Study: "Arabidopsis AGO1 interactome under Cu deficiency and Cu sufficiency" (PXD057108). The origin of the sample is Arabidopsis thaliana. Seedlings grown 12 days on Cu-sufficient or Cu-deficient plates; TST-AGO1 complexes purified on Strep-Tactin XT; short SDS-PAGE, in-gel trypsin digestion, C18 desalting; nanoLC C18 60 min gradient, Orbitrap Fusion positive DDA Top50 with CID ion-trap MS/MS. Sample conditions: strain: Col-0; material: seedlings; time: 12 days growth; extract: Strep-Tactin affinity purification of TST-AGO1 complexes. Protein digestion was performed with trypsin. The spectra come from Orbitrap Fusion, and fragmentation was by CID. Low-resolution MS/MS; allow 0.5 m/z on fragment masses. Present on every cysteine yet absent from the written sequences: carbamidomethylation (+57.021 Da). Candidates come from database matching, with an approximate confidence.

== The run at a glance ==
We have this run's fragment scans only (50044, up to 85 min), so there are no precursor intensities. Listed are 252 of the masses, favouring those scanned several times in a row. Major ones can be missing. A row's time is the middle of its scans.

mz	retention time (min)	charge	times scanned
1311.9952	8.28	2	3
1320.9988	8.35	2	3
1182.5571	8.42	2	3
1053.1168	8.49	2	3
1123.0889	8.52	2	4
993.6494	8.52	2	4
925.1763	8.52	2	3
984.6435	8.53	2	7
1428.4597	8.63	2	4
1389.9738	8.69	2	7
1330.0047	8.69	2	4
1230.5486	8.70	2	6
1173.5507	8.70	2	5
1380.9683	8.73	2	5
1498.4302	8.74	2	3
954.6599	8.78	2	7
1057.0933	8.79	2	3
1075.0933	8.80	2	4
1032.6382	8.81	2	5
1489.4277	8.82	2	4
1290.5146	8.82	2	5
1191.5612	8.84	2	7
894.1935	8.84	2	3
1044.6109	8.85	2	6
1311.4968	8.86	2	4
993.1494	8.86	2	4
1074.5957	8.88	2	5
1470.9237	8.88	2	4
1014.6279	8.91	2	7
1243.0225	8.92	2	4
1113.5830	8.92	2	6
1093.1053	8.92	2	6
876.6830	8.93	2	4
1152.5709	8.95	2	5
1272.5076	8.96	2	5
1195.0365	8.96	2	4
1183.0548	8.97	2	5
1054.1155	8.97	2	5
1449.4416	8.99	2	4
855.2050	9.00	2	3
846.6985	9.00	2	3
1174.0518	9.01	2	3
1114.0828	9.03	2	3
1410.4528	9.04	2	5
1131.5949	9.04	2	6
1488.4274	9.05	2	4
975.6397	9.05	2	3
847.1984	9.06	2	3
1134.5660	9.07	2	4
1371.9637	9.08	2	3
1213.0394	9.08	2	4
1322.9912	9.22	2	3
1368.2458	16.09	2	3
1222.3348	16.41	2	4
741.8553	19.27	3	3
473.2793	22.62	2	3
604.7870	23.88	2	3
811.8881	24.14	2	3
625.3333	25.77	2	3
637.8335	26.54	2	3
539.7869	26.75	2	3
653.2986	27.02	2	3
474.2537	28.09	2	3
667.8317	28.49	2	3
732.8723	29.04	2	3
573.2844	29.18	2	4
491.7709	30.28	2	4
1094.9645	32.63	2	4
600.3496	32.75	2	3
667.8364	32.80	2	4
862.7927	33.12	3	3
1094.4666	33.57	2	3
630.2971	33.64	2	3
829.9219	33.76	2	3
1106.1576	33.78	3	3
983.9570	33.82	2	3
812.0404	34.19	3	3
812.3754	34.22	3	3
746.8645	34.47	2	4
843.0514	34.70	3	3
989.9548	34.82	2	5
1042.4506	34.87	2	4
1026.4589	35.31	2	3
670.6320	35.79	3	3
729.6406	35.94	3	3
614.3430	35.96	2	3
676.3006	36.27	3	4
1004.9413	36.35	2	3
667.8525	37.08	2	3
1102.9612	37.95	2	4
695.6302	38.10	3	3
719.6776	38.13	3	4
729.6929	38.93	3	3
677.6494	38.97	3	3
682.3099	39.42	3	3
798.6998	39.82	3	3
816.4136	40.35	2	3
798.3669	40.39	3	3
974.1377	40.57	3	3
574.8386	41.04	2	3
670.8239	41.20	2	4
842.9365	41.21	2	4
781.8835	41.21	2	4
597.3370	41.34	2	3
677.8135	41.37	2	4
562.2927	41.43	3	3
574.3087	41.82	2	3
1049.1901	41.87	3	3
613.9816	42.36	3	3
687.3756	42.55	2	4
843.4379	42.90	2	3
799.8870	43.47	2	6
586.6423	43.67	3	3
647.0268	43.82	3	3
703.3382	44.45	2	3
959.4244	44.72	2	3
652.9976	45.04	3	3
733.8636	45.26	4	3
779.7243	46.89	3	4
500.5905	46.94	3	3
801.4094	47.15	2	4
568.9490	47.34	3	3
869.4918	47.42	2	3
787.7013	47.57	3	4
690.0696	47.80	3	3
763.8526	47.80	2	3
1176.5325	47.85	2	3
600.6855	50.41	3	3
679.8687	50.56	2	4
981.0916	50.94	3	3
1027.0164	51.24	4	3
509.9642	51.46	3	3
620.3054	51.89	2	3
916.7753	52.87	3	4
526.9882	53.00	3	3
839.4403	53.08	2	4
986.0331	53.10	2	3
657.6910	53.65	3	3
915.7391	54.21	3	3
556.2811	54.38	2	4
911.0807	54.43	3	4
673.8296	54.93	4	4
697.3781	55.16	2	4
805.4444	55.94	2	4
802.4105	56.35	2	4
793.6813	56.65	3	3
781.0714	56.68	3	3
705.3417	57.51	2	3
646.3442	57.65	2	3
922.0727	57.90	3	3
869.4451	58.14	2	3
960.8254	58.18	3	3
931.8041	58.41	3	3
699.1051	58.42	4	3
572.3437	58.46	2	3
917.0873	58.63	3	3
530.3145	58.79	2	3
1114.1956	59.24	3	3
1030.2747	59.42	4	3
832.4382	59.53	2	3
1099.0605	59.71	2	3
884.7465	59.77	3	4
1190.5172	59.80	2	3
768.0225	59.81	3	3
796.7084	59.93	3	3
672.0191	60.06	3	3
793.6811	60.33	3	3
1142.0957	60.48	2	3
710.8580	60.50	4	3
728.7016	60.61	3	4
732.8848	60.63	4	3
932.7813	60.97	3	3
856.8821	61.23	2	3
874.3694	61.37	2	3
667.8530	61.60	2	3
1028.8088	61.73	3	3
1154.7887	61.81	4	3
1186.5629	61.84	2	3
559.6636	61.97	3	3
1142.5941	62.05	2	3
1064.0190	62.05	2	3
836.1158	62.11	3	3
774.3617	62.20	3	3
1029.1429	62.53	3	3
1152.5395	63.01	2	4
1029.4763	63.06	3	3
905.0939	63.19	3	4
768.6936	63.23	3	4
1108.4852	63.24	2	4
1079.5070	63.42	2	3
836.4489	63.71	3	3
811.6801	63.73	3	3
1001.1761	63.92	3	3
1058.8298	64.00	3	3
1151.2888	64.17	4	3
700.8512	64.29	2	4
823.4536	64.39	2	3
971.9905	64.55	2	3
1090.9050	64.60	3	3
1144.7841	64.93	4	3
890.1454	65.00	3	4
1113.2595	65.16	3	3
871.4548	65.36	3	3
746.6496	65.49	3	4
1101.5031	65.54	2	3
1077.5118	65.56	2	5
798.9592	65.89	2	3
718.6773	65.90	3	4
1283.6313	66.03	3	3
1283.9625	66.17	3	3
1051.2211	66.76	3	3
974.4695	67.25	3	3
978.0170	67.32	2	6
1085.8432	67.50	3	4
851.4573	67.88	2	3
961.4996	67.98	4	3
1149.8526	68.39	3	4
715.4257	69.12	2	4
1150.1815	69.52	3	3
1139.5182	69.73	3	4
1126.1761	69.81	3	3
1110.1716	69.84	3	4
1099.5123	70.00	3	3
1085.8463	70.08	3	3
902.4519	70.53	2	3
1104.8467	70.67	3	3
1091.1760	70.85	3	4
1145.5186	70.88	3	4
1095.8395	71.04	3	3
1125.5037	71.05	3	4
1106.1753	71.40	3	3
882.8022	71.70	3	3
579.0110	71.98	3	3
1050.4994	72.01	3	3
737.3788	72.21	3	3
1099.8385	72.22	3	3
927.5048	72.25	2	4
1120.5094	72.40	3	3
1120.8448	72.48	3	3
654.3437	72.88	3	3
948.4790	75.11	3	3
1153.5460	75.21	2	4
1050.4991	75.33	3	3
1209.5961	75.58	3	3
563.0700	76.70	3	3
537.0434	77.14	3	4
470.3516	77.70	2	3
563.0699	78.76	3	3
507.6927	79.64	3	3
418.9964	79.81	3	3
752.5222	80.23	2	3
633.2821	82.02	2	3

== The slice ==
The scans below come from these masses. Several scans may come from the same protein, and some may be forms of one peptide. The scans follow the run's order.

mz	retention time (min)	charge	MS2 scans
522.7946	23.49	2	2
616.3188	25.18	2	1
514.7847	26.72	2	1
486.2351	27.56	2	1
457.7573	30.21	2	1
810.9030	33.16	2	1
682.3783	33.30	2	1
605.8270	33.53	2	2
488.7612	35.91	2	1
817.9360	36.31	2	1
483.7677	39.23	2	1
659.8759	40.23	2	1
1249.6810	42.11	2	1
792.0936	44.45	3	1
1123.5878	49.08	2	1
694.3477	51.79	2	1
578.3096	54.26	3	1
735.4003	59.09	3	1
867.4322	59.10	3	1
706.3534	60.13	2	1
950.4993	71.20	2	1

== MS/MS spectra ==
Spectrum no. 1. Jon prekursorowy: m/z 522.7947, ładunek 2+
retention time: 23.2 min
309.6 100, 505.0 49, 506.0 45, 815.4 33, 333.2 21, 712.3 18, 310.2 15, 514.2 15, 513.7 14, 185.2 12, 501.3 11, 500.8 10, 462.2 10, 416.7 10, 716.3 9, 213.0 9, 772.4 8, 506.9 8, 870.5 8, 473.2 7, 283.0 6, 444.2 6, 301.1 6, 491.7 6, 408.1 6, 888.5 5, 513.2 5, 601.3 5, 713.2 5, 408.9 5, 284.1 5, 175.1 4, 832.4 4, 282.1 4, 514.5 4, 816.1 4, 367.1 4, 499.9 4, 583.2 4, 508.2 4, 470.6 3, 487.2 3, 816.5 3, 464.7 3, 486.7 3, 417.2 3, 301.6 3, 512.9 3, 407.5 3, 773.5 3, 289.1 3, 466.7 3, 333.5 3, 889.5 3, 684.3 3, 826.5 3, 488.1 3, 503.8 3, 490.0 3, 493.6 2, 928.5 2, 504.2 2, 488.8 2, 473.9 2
Sequence: VIVDRETGR
Probability: 99%
Protein: Glycine-rich RNA-binding protein 2, mitochondrial (RBG2, Q9SVM8)
What each peak is: y1 175.1; a2 185.2; b2 213.0; y5^2 309.6; y3 333.2; y7^2 416.7; y4-H2O 444.2; y4 462.2; parent-H2O^2 513.7; b5 583.2; y5-NH3 601.3; b6 712.3; b6+i 713.2; y6-NH3 716.3; y7-NH3 815.4; y7 832.4; b8 870.5; y8-NH3 928.5

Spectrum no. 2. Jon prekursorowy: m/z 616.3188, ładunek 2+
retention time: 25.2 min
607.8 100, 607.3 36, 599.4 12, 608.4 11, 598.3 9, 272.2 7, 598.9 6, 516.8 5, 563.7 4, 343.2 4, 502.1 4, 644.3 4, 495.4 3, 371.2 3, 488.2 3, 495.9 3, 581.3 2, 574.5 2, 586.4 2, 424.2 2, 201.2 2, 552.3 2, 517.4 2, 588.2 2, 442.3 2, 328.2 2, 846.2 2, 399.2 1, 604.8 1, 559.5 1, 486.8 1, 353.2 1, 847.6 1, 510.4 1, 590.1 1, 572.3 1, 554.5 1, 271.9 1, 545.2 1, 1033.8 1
Sequence: QAGESDVKIER
Probability: 99%
Protein: Vacuolar-sorting protein BRO1 (BRO1, F4HXZ1)
What each peak is: y6-H2O^2 371.2; y8^2 488.2; y9^2 516.8; parent-H2O^2 607.3; y5 644.3

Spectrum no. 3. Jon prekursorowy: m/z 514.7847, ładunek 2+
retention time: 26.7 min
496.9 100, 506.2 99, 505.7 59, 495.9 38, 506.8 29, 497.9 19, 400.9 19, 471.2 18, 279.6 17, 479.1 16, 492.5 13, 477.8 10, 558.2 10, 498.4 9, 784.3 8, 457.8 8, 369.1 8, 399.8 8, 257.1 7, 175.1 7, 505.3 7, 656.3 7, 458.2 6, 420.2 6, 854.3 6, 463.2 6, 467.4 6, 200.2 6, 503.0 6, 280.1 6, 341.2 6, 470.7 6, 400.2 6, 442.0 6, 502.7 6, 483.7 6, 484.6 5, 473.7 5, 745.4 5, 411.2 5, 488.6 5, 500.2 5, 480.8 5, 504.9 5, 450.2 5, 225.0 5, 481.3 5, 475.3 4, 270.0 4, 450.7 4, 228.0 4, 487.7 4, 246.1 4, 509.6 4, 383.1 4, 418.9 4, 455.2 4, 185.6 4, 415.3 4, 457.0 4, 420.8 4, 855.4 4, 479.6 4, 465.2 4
Sequence: NLQDRLNR
Probability: 30%
Close rivals: none of these, probability 70%
Protein: Vacuolar-sorting protein BRO1 (BRO1, F4HXZ1), if the peptide is right
What each peak is: y1 175.1; a2 200.2; b2 228.0; y4^2 279.6; b4 471.2; parent-H2O^2 505.7; y4 558.2; y6-NH3 784.3; b7 854.3; b7+i 855.4

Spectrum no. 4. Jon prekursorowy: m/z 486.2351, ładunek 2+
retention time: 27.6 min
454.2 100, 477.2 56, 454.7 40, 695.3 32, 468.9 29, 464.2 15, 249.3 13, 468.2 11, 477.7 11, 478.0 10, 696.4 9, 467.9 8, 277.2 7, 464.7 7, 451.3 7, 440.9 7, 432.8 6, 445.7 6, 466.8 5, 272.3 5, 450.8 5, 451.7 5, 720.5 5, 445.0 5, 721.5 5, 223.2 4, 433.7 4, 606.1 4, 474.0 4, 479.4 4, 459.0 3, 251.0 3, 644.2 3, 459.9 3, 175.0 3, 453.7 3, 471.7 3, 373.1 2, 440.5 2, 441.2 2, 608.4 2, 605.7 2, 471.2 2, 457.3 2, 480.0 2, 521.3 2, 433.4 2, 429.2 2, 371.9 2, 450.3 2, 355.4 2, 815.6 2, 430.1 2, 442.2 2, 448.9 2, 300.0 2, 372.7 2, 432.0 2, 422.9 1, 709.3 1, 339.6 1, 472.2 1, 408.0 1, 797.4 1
Sequence: LYSSNTMR
Probability: 55%
Close rivals: none of these, probability 45%
Protein: Dem-like protein (At4g33400, Q9SZB7), if the peptide is right
What each peak is: a2 249.3; b2 277.2; b4 451.3; parent-H2O^2 477.2; y5 608.4; y6 695.3; y6+i 696.4

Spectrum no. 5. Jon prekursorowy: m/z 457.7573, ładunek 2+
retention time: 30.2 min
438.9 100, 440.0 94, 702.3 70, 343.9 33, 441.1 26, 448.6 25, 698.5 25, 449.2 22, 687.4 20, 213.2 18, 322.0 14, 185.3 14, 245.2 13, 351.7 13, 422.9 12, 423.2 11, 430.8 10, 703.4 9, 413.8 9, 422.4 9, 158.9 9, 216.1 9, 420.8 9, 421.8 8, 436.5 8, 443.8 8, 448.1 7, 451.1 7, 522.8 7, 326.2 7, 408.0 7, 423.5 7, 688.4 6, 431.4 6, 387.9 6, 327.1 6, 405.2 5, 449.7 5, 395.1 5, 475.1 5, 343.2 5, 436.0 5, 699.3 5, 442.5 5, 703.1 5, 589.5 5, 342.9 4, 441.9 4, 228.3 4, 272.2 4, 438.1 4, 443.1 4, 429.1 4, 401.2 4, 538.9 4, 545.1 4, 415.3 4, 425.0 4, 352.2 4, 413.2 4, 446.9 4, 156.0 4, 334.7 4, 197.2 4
Sequence: LVLNNEGR
Probability: 95%
Protein: At3g01660 (At3g01660, Q9SS89)
What each peak is: a2 185.3; b2 213.2; b3 326.2; y6^2 351.7; b4-H2O 422.4; b4-NH3 423.2; parent-H2O^2 448.6; y4 475.1; y6 702.3

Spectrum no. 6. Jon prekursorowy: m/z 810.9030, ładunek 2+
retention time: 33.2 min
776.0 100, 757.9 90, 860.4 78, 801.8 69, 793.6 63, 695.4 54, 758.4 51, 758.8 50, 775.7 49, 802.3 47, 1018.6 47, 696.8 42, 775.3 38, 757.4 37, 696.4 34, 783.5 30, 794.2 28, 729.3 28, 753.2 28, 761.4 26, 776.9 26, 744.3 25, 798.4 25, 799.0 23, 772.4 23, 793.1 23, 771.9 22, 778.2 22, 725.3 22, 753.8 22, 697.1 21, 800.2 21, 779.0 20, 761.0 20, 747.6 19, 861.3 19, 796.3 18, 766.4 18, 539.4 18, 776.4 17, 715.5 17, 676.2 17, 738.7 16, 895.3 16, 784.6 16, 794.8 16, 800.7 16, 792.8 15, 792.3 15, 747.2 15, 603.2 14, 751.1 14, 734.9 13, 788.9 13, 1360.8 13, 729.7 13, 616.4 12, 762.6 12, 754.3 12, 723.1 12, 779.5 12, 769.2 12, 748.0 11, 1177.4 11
Sequence: YPLTQSAPSTQNSAR
Probability: 90%
Protein: Dem-like protein (At4g33400, Q9SZB7)
What each peak is: b5 603.2; y6 676.2; b7-NH3 744.3; b7 761.4; b7+i 762.6; parent-H2O^2 801.8; y8 860.4; y8+i 861.3; y10 1018.6; y13 1360.8

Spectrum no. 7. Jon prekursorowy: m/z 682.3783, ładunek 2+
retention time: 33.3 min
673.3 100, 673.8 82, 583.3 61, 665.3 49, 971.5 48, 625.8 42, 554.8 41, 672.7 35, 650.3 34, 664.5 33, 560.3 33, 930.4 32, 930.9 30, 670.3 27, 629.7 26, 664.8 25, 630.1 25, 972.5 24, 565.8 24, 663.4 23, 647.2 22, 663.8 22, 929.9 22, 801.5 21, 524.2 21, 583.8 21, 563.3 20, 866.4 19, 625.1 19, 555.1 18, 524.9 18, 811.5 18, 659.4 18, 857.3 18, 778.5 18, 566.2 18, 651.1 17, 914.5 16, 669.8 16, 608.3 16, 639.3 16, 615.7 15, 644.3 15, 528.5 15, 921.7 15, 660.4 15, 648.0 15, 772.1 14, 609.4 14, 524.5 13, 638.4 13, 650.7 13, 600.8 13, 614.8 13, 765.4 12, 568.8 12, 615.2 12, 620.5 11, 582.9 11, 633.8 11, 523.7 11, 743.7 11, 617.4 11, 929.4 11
Sequence: VVGHGLNAQELAR
Probability: 98%
Protein: At3g01660 (At3g01660, Q9SS89)
What each peak is: y10^2 554.8; b6 563.3; y11^2 583.3; b7-H2O 659.4; parent-H2O^2 673.3; y7 801.5; y8 914.5; y9 971.5; y9+i 972.5

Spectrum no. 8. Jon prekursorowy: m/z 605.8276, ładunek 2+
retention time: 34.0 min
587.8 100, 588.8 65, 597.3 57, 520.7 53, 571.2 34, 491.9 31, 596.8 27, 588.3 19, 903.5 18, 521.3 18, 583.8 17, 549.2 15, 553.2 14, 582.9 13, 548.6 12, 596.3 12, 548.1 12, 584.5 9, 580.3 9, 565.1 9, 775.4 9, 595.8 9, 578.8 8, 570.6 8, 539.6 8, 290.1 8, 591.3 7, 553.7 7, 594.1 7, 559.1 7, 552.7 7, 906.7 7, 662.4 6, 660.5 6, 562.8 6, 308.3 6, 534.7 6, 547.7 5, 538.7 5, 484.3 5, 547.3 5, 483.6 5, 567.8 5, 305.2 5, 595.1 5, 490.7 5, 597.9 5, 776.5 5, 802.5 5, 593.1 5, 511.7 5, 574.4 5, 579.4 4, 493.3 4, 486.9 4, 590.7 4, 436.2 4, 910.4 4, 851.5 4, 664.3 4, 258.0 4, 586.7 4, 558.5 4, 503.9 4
Sequence: GIHQLDIETGK
Probability: 99%
Protein: Dem-like protein (At4g33400, Q9SZB7)
What each peak is: b3-H2O 290.1; y3 305.2; b3 308.3; b4 436.2; y9^2 520.7; y5 547.3; b5 549.2; parent-H2O^2 596.8; y6 662.4; b6 664.3; y7 775.4; y7+i 776.5; y8 903.5

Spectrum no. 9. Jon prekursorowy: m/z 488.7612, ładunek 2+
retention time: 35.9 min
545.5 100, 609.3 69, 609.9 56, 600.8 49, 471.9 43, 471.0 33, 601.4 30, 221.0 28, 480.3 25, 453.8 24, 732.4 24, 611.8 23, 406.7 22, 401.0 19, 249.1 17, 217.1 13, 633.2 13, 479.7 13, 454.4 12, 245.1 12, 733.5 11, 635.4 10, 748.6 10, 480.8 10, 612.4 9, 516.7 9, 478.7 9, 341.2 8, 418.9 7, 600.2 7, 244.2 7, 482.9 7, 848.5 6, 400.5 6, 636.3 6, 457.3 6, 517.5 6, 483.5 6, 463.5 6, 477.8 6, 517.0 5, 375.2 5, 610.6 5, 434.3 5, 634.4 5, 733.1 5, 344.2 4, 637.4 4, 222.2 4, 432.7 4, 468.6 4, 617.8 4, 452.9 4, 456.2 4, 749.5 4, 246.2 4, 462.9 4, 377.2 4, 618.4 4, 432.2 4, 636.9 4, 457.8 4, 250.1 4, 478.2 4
Sequence: MLVGGSGDIK
Probability: 95%
Protein: T-complex protein 1 subunit zeta 1 (CCT6A, Q9M888) (or a close relative)
What each peak is: a2 217.1; b2 245.1; b3 344.2; y3 375.2; b4 401.0; y4 432.2; parent-H2O^2 479.7; y7 633.2; y7+i 634.4; y8 732.4

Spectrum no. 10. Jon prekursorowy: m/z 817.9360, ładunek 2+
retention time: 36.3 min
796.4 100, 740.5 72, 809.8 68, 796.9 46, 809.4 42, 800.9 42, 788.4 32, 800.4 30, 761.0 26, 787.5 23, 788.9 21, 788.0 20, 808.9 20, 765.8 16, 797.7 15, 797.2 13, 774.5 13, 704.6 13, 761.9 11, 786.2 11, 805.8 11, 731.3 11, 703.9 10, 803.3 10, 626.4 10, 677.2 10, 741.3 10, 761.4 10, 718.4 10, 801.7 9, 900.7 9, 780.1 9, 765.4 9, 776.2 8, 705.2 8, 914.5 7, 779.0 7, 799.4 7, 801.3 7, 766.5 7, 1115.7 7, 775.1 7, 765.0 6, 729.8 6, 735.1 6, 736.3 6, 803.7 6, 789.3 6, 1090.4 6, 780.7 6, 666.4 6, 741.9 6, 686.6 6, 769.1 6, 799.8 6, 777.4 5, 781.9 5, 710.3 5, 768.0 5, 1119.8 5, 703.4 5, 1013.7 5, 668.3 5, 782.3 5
Sequence: GPNDHTIAQIKDAVR
Probability: 90%
Protein: T-complex protein 1 subunit zeta 1 (CCT6A, Q9M888) (or a close relative)
What each peak is: y11^2 626.4; b7-NH3 718.4; b8-H2O 788.4; parent-H2O^2 809.4; parent-NH3^2 809.8; y8 900.7; y9 1013.7

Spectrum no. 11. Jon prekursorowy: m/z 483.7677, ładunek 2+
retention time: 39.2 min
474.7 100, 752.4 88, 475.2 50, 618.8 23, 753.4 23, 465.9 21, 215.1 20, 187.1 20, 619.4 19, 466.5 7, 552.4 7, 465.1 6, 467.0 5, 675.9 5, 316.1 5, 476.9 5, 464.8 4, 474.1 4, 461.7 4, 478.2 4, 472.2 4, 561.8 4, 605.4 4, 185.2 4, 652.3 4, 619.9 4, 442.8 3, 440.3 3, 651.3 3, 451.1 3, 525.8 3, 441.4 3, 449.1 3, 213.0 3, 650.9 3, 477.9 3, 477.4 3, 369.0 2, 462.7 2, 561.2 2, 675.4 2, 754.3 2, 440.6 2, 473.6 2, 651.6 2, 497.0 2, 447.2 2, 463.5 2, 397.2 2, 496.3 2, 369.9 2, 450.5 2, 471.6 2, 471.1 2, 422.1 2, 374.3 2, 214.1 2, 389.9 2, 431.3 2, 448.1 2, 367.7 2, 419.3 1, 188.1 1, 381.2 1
Sequence: no confident match

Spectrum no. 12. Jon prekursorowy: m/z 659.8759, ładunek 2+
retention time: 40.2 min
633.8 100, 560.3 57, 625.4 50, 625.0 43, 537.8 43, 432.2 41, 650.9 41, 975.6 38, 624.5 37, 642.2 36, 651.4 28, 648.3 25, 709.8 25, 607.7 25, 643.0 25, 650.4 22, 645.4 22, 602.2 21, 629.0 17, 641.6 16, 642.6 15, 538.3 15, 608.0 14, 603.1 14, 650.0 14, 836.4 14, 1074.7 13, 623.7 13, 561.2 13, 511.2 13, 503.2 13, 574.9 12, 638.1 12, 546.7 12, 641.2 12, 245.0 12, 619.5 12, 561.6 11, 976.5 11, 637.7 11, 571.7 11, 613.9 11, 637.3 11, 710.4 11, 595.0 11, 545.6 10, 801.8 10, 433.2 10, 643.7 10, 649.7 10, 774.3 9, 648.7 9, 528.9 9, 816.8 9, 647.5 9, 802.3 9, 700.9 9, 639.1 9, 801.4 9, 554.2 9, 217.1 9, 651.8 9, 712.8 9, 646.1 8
Relative to scan 9, this peptide measures about 342.23 Da heavier. Shared peaks include that scan's b2. Moved by the same mass: scan 9's y4 to 774.3 (y7 here), y7 to 975.6 (y10 here), y8 to 1074.7 (y11 here).
Sequence: MLVGGSGDIKLTK
Probability: 90%
Protein: T-complex protein 1 subunit zeta 1 (CCT6A, Q9M888) (or a close relative)
What each peak is: a2 217.1; b2 245.0; y11^2 537.8; b7 or y5 602.2; parent-H2O^2 650.9; y7 774.3; y10 975.6; y10+i 976.5; y11 1074.7

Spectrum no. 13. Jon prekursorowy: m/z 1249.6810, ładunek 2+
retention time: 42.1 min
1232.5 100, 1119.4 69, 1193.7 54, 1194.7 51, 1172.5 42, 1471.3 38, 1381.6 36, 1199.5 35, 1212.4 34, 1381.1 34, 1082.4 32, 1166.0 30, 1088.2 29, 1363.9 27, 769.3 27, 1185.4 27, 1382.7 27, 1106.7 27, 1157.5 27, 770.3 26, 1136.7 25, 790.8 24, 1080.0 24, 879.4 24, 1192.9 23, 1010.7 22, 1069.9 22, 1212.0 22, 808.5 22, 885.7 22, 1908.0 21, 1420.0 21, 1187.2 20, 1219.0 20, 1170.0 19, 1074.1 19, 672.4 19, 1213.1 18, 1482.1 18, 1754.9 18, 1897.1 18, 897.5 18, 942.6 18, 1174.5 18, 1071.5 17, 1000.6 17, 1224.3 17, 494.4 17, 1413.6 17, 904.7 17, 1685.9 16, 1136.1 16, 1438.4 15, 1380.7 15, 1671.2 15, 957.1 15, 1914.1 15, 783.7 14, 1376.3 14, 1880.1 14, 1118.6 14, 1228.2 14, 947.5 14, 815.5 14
Sequence: TPAASSASAATTTPATLTKPVGVNVGK
Probability: 90%
Protein: Phospho-2-dehydro-3-deoxyheptonate aldolase (At1g22410, Q9SK84)
What each peak is: y7 672.4; y8 769.3; b10 815.5; y9-H2O 879.4; y9 897.5; y20^2 957.1; b13 1118.6; y26^2 1199.5; y12 1212.4; y14 1381.1; y18 1754.9

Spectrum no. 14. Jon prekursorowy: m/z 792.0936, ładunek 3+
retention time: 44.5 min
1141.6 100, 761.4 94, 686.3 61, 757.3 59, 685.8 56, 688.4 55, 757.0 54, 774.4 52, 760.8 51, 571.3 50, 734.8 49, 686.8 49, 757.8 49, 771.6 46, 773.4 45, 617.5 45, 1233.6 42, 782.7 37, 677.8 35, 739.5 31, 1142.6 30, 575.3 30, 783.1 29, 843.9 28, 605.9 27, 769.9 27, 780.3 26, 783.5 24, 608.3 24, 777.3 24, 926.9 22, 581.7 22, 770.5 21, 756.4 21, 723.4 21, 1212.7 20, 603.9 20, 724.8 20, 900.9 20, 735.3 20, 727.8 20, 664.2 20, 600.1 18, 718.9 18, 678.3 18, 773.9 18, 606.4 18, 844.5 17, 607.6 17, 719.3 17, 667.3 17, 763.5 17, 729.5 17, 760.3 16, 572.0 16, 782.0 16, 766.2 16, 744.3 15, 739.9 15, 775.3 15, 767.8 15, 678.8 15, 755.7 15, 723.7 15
Sequence: KLKEENGLSYAPDQILVSNGAK
Probability: 60%
Close rivals: none of these, probability 40%
Protein: Bifunctional aspartate aminotransferase and glutamate/aspartate-prephenate aminotransferase (PAT, Q9SIE1), if the peptide is right
What each peak is: y11^2 571.3; y6 575.3; b11^2 617.5; y7 688.4; b15^2 843.9; y11 1141.6; y11+i 1142.6; y12 1212.7; b11 1233.6

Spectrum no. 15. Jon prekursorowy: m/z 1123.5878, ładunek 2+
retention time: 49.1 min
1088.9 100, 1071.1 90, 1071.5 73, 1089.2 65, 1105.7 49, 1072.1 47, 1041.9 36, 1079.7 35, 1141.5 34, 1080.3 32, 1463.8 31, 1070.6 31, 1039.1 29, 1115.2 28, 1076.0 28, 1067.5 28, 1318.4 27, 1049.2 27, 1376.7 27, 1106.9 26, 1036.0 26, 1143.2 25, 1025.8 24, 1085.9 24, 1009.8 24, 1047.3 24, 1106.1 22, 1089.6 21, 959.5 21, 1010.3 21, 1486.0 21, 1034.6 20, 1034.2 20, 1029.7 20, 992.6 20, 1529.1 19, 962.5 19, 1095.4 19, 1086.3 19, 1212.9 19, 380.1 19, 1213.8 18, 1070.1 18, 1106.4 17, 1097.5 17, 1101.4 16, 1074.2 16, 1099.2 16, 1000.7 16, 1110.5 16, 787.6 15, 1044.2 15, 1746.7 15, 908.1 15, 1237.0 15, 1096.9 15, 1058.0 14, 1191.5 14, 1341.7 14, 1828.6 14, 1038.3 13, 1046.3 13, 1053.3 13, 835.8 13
Sequence: LKEENGLSYAPDQILVSNGAK
Probability: 90%
Protein: Bifunctional aspartate aminotransferase and glutamate/aspartate-prephenate aminotransferase (PAT, Q9SIE1)
What each peak is: b9 1034.6; b10 1105.7; y11 1141.5; y12 1212.9; y12+i 1213.8; y17 1746.7

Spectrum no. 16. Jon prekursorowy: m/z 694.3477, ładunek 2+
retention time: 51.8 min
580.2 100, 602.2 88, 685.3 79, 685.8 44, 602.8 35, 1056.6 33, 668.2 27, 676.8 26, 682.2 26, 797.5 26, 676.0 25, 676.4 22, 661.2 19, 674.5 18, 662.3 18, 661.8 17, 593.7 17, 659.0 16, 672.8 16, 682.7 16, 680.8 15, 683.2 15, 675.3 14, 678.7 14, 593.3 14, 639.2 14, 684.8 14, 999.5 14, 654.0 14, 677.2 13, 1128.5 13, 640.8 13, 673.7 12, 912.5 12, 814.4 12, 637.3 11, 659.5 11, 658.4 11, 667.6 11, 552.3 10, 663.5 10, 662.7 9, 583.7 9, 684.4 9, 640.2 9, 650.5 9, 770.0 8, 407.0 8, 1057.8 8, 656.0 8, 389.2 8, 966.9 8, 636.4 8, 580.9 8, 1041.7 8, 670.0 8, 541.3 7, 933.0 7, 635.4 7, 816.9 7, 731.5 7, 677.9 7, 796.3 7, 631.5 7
Sequence: ALFGSDGTSTLYR
Probability: 99%
Protein: Glutaminyl-peptide cyclotransferase (QCT, Q84WV9)
What each peak is: b4 389.2; y4 552.3; y11^2 602.2; y5 639.2; y12^2 659.0; parent-H2O^2 685.3; b8-H2O 731.5; y7 797.5; y8 912.5; y9 999.5; y10 1056.6; y10+i 1057.8

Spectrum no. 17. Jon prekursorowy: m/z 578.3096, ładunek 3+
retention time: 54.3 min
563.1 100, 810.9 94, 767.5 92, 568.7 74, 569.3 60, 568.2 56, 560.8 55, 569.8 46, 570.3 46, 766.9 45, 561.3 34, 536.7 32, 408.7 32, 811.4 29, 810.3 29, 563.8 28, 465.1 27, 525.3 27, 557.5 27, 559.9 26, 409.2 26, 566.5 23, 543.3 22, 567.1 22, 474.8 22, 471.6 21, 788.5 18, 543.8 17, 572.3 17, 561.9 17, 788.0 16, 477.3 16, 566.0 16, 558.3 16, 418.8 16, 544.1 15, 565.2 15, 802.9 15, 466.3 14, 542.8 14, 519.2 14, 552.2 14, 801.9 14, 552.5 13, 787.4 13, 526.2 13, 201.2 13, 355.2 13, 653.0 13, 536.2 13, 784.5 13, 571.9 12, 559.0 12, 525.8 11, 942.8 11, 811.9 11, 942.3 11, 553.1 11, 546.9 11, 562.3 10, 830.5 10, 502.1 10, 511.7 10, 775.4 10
Sequence: ISNNFLLDPKDLESK
Probability: 90%
Protein: Bifunctional aspartate aminotransferase and glutamate/aspartate-prephenate aminotransferase (PAT, Q9SIE1)
What each peak is: b2 201.2; y7^2 408.7; y8^2 466.3; b5-H2O 558.3; b10^2 571.9; y11^2 653.0; y13^2 766.9; y14^2 810.9

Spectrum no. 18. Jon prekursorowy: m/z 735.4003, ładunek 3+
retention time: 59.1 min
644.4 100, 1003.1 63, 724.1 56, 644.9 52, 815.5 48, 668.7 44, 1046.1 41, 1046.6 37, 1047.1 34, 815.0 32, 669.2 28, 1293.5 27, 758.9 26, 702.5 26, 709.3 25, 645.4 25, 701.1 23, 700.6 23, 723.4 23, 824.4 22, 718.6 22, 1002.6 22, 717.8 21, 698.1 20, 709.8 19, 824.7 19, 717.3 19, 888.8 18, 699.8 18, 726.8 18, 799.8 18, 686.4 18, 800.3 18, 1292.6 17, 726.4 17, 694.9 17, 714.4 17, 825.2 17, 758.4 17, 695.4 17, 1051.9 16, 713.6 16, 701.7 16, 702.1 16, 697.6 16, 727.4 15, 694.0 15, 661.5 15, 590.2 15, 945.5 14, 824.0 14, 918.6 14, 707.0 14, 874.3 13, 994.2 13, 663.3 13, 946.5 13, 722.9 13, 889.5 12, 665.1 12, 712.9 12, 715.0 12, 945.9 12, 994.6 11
Relative to scan 17, this peptide measures about 471.27 Da heavier. Shifted by that mass, divided by the ion's charge: scan 17's y7^2 to 644.4 (y11^2 here), y11^2 to 888.8 (y15^2 here), y13^2 to 1002.6 (y17^2 here), y14^2 to 1046.1 (y18^2 here).
Sequence: ISNNFLLDPKDLESKLTEK
Probability: 90%
Protein: Bifunctional aspartate aminotransferase and glutamate/aspartate-prephenate aminotransferase (PAT, Q9SIE1)
What each peak is: y11^2 644.4; y17^3 668.7; y13^2 758.4; y14^2 815.5; y15^2 888.8; y16^2 945.5; y17^2 1002.6; y18^2 1046.1

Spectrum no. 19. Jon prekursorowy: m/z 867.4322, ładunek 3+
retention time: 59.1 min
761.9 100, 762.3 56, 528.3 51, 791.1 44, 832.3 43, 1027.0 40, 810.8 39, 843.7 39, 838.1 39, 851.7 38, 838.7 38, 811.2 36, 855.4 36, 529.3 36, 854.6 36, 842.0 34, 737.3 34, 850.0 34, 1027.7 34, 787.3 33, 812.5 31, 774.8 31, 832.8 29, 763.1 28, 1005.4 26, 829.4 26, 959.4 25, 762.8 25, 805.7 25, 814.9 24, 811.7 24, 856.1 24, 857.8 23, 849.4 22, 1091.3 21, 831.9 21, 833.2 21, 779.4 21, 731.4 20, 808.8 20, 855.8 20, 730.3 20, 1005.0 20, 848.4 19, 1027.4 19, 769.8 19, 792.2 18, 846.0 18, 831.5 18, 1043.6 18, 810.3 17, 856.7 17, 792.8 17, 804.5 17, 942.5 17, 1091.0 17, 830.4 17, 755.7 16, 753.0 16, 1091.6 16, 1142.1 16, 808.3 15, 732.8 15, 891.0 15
Sequence: GTNFQCFATTGDGSIVVGSLDGKIR
Probability: 90%
Protein: Dem-like protein (At4g33400, Q9SZB7)
What each peak is: y15^2 737.3; b15^2 779.4; y16^2 787.3; y17^2 838.1; b7 855.4; y20^2 1027.0; y10 1043.6; y21^2 1091.3

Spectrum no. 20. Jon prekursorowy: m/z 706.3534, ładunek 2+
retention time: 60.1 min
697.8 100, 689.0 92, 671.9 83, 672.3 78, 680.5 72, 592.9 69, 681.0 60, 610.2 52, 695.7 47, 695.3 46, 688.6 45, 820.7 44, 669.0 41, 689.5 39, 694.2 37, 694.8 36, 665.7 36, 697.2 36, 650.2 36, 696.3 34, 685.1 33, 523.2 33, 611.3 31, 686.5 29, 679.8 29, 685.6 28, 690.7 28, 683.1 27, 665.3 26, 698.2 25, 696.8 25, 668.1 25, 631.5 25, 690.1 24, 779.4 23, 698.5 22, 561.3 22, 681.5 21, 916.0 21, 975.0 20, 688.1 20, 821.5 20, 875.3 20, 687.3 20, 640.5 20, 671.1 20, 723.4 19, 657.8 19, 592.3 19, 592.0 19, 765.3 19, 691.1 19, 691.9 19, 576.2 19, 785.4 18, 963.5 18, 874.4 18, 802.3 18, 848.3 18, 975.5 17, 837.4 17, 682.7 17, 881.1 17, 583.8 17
Sequence: GQNFELLSFGSGR
Probability: 90%
Protein: Cytochrome P450 71B26 (CYP71B26, Q9LTL0)
What each peak is: y5 523.2; b5 576.2; y6 610.2; parent-H2O^2 697.2; y7 723.4; b7 802.3

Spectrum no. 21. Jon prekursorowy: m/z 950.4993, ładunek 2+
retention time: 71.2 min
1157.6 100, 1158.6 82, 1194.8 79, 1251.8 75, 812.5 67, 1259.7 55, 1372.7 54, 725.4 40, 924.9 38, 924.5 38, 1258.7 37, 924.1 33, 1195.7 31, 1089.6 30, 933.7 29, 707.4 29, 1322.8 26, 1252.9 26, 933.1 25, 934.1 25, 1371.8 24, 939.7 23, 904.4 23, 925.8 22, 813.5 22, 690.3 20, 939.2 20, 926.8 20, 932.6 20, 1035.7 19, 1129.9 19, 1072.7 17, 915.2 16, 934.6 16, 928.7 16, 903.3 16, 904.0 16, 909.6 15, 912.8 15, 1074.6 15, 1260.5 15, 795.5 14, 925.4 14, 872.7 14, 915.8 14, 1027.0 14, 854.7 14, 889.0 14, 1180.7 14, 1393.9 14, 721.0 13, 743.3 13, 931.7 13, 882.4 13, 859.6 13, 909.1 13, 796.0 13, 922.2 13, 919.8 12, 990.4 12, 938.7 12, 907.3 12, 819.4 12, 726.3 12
Sequence: GTIASVITPAFFNSIM[+15.9949]SK
Probability: 60%
Close rivals: RAIIGHFHRAM[+15.9949]SGQFR, probability 15%; none of these, probability 25%
Protein: Endochitinase At2g43610 (At2g43610, O22842), if the peptide is right
What each peak is under the best match: b8-H2O 725.4; b8-H2O+i 726.3; b8 743.3; y17^2 922.2; y10 1157.6; y10+i 1158.6; y11 1258.7; y12 1371.8

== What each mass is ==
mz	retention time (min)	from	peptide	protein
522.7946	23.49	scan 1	VIVDRETGR	RBG2
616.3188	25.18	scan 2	QAGESDVKIER	BRO1
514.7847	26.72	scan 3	NLQDRLNR (only a guess)	BRO1, if the peptide is right
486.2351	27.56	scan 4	LYSSNTMR (uncertain)	Dem-like protein (Q9SZB7), if the peptide is right
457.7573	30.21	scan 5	LVLNNEGR	At3g01660 (Q9SS89)
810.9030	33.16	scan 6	YPLTQSAPSTQNSAR	Dem-like protein (Q9SZB7)
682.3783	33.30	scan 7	VVGHGLNAQELAR	At3g01660 (Q9SS89)
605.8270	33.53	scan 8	GIHQLDIETGK	Dem-like protein (Q9SZB7)
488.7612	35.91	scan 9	MLVGGSGDIK	CCT6A (or a close relative)
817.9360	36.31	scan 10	GPNDHTIAQIKDAVR	CCT6A (or a close relative)
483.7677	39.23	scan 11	no label	-
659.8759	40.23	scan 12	MLVGGSGDIKLTK	CCT6A (or a close relative)
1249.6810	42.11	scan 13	TPAASSASAATTTPATLTKPVGVNVGK	Phospho-2-dehydro-3-deoxyheptonate aldolase (Q9SK84)
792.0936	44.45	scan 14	KLKEENGLSYAPDQILVSNGAK (uncertain)	PAT, if the peptide is right
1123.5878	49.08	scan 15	LKEENGLSYAPDQILVSNGAK	PAT
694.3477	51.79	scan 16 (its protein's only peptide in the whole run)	ALFGSDGTSTLYR	QCT (rests on one peptide)
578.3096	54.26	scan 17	ISNNFLLDPKDLESK	PAT
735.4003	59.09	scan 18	ISNNFLLDPKDLESKLTEK	PAT
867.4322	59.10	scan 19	GTNFQCFATTGDGSIVVGSLDGKIR	Dem-like protein (Q9SZB7)
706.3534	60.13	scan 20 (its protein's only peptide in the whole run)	GQNFELLSFGSGR	CYP71B26 (rests on one peptide)
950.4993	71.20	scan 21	GTIASVITPAFFNSIM[+15.9949]SK (uncertain)	At2g43610, if the peptide is right

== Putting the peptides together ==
- Scans 5 and 7: 2 peptides of At3g01660 (At3g01660, Q9SS89). These scans cover residues 48-55 and 118-130 of its 273 residues.
- Scans 6, 8 and 19: 3 peptides of Dem-like protein (At4g33400, Q9SZB7). These scans cover residues 77-91, 345-355 and 432-456 of its 645 residues. Scan 4 may belong here too.
- Scans 9, 10 and 12: 3 peptides of T-complex protein 1 subunit zeta 1 (CCT6A, Q9M888). These scans cover residues 45-57 and 381-395 of its 535 residues. Each could also come from a close relative.
- Scans 15, 17 and 18: 3 peptides of Bifunctional aspartate aminotransferase and glutamate/aspartate-prephenate aminotransferase (PAT, Q9SIE1). These scans cover residues 149-169 and 214-232 of its 475 residues. Scan 14 may belong here too.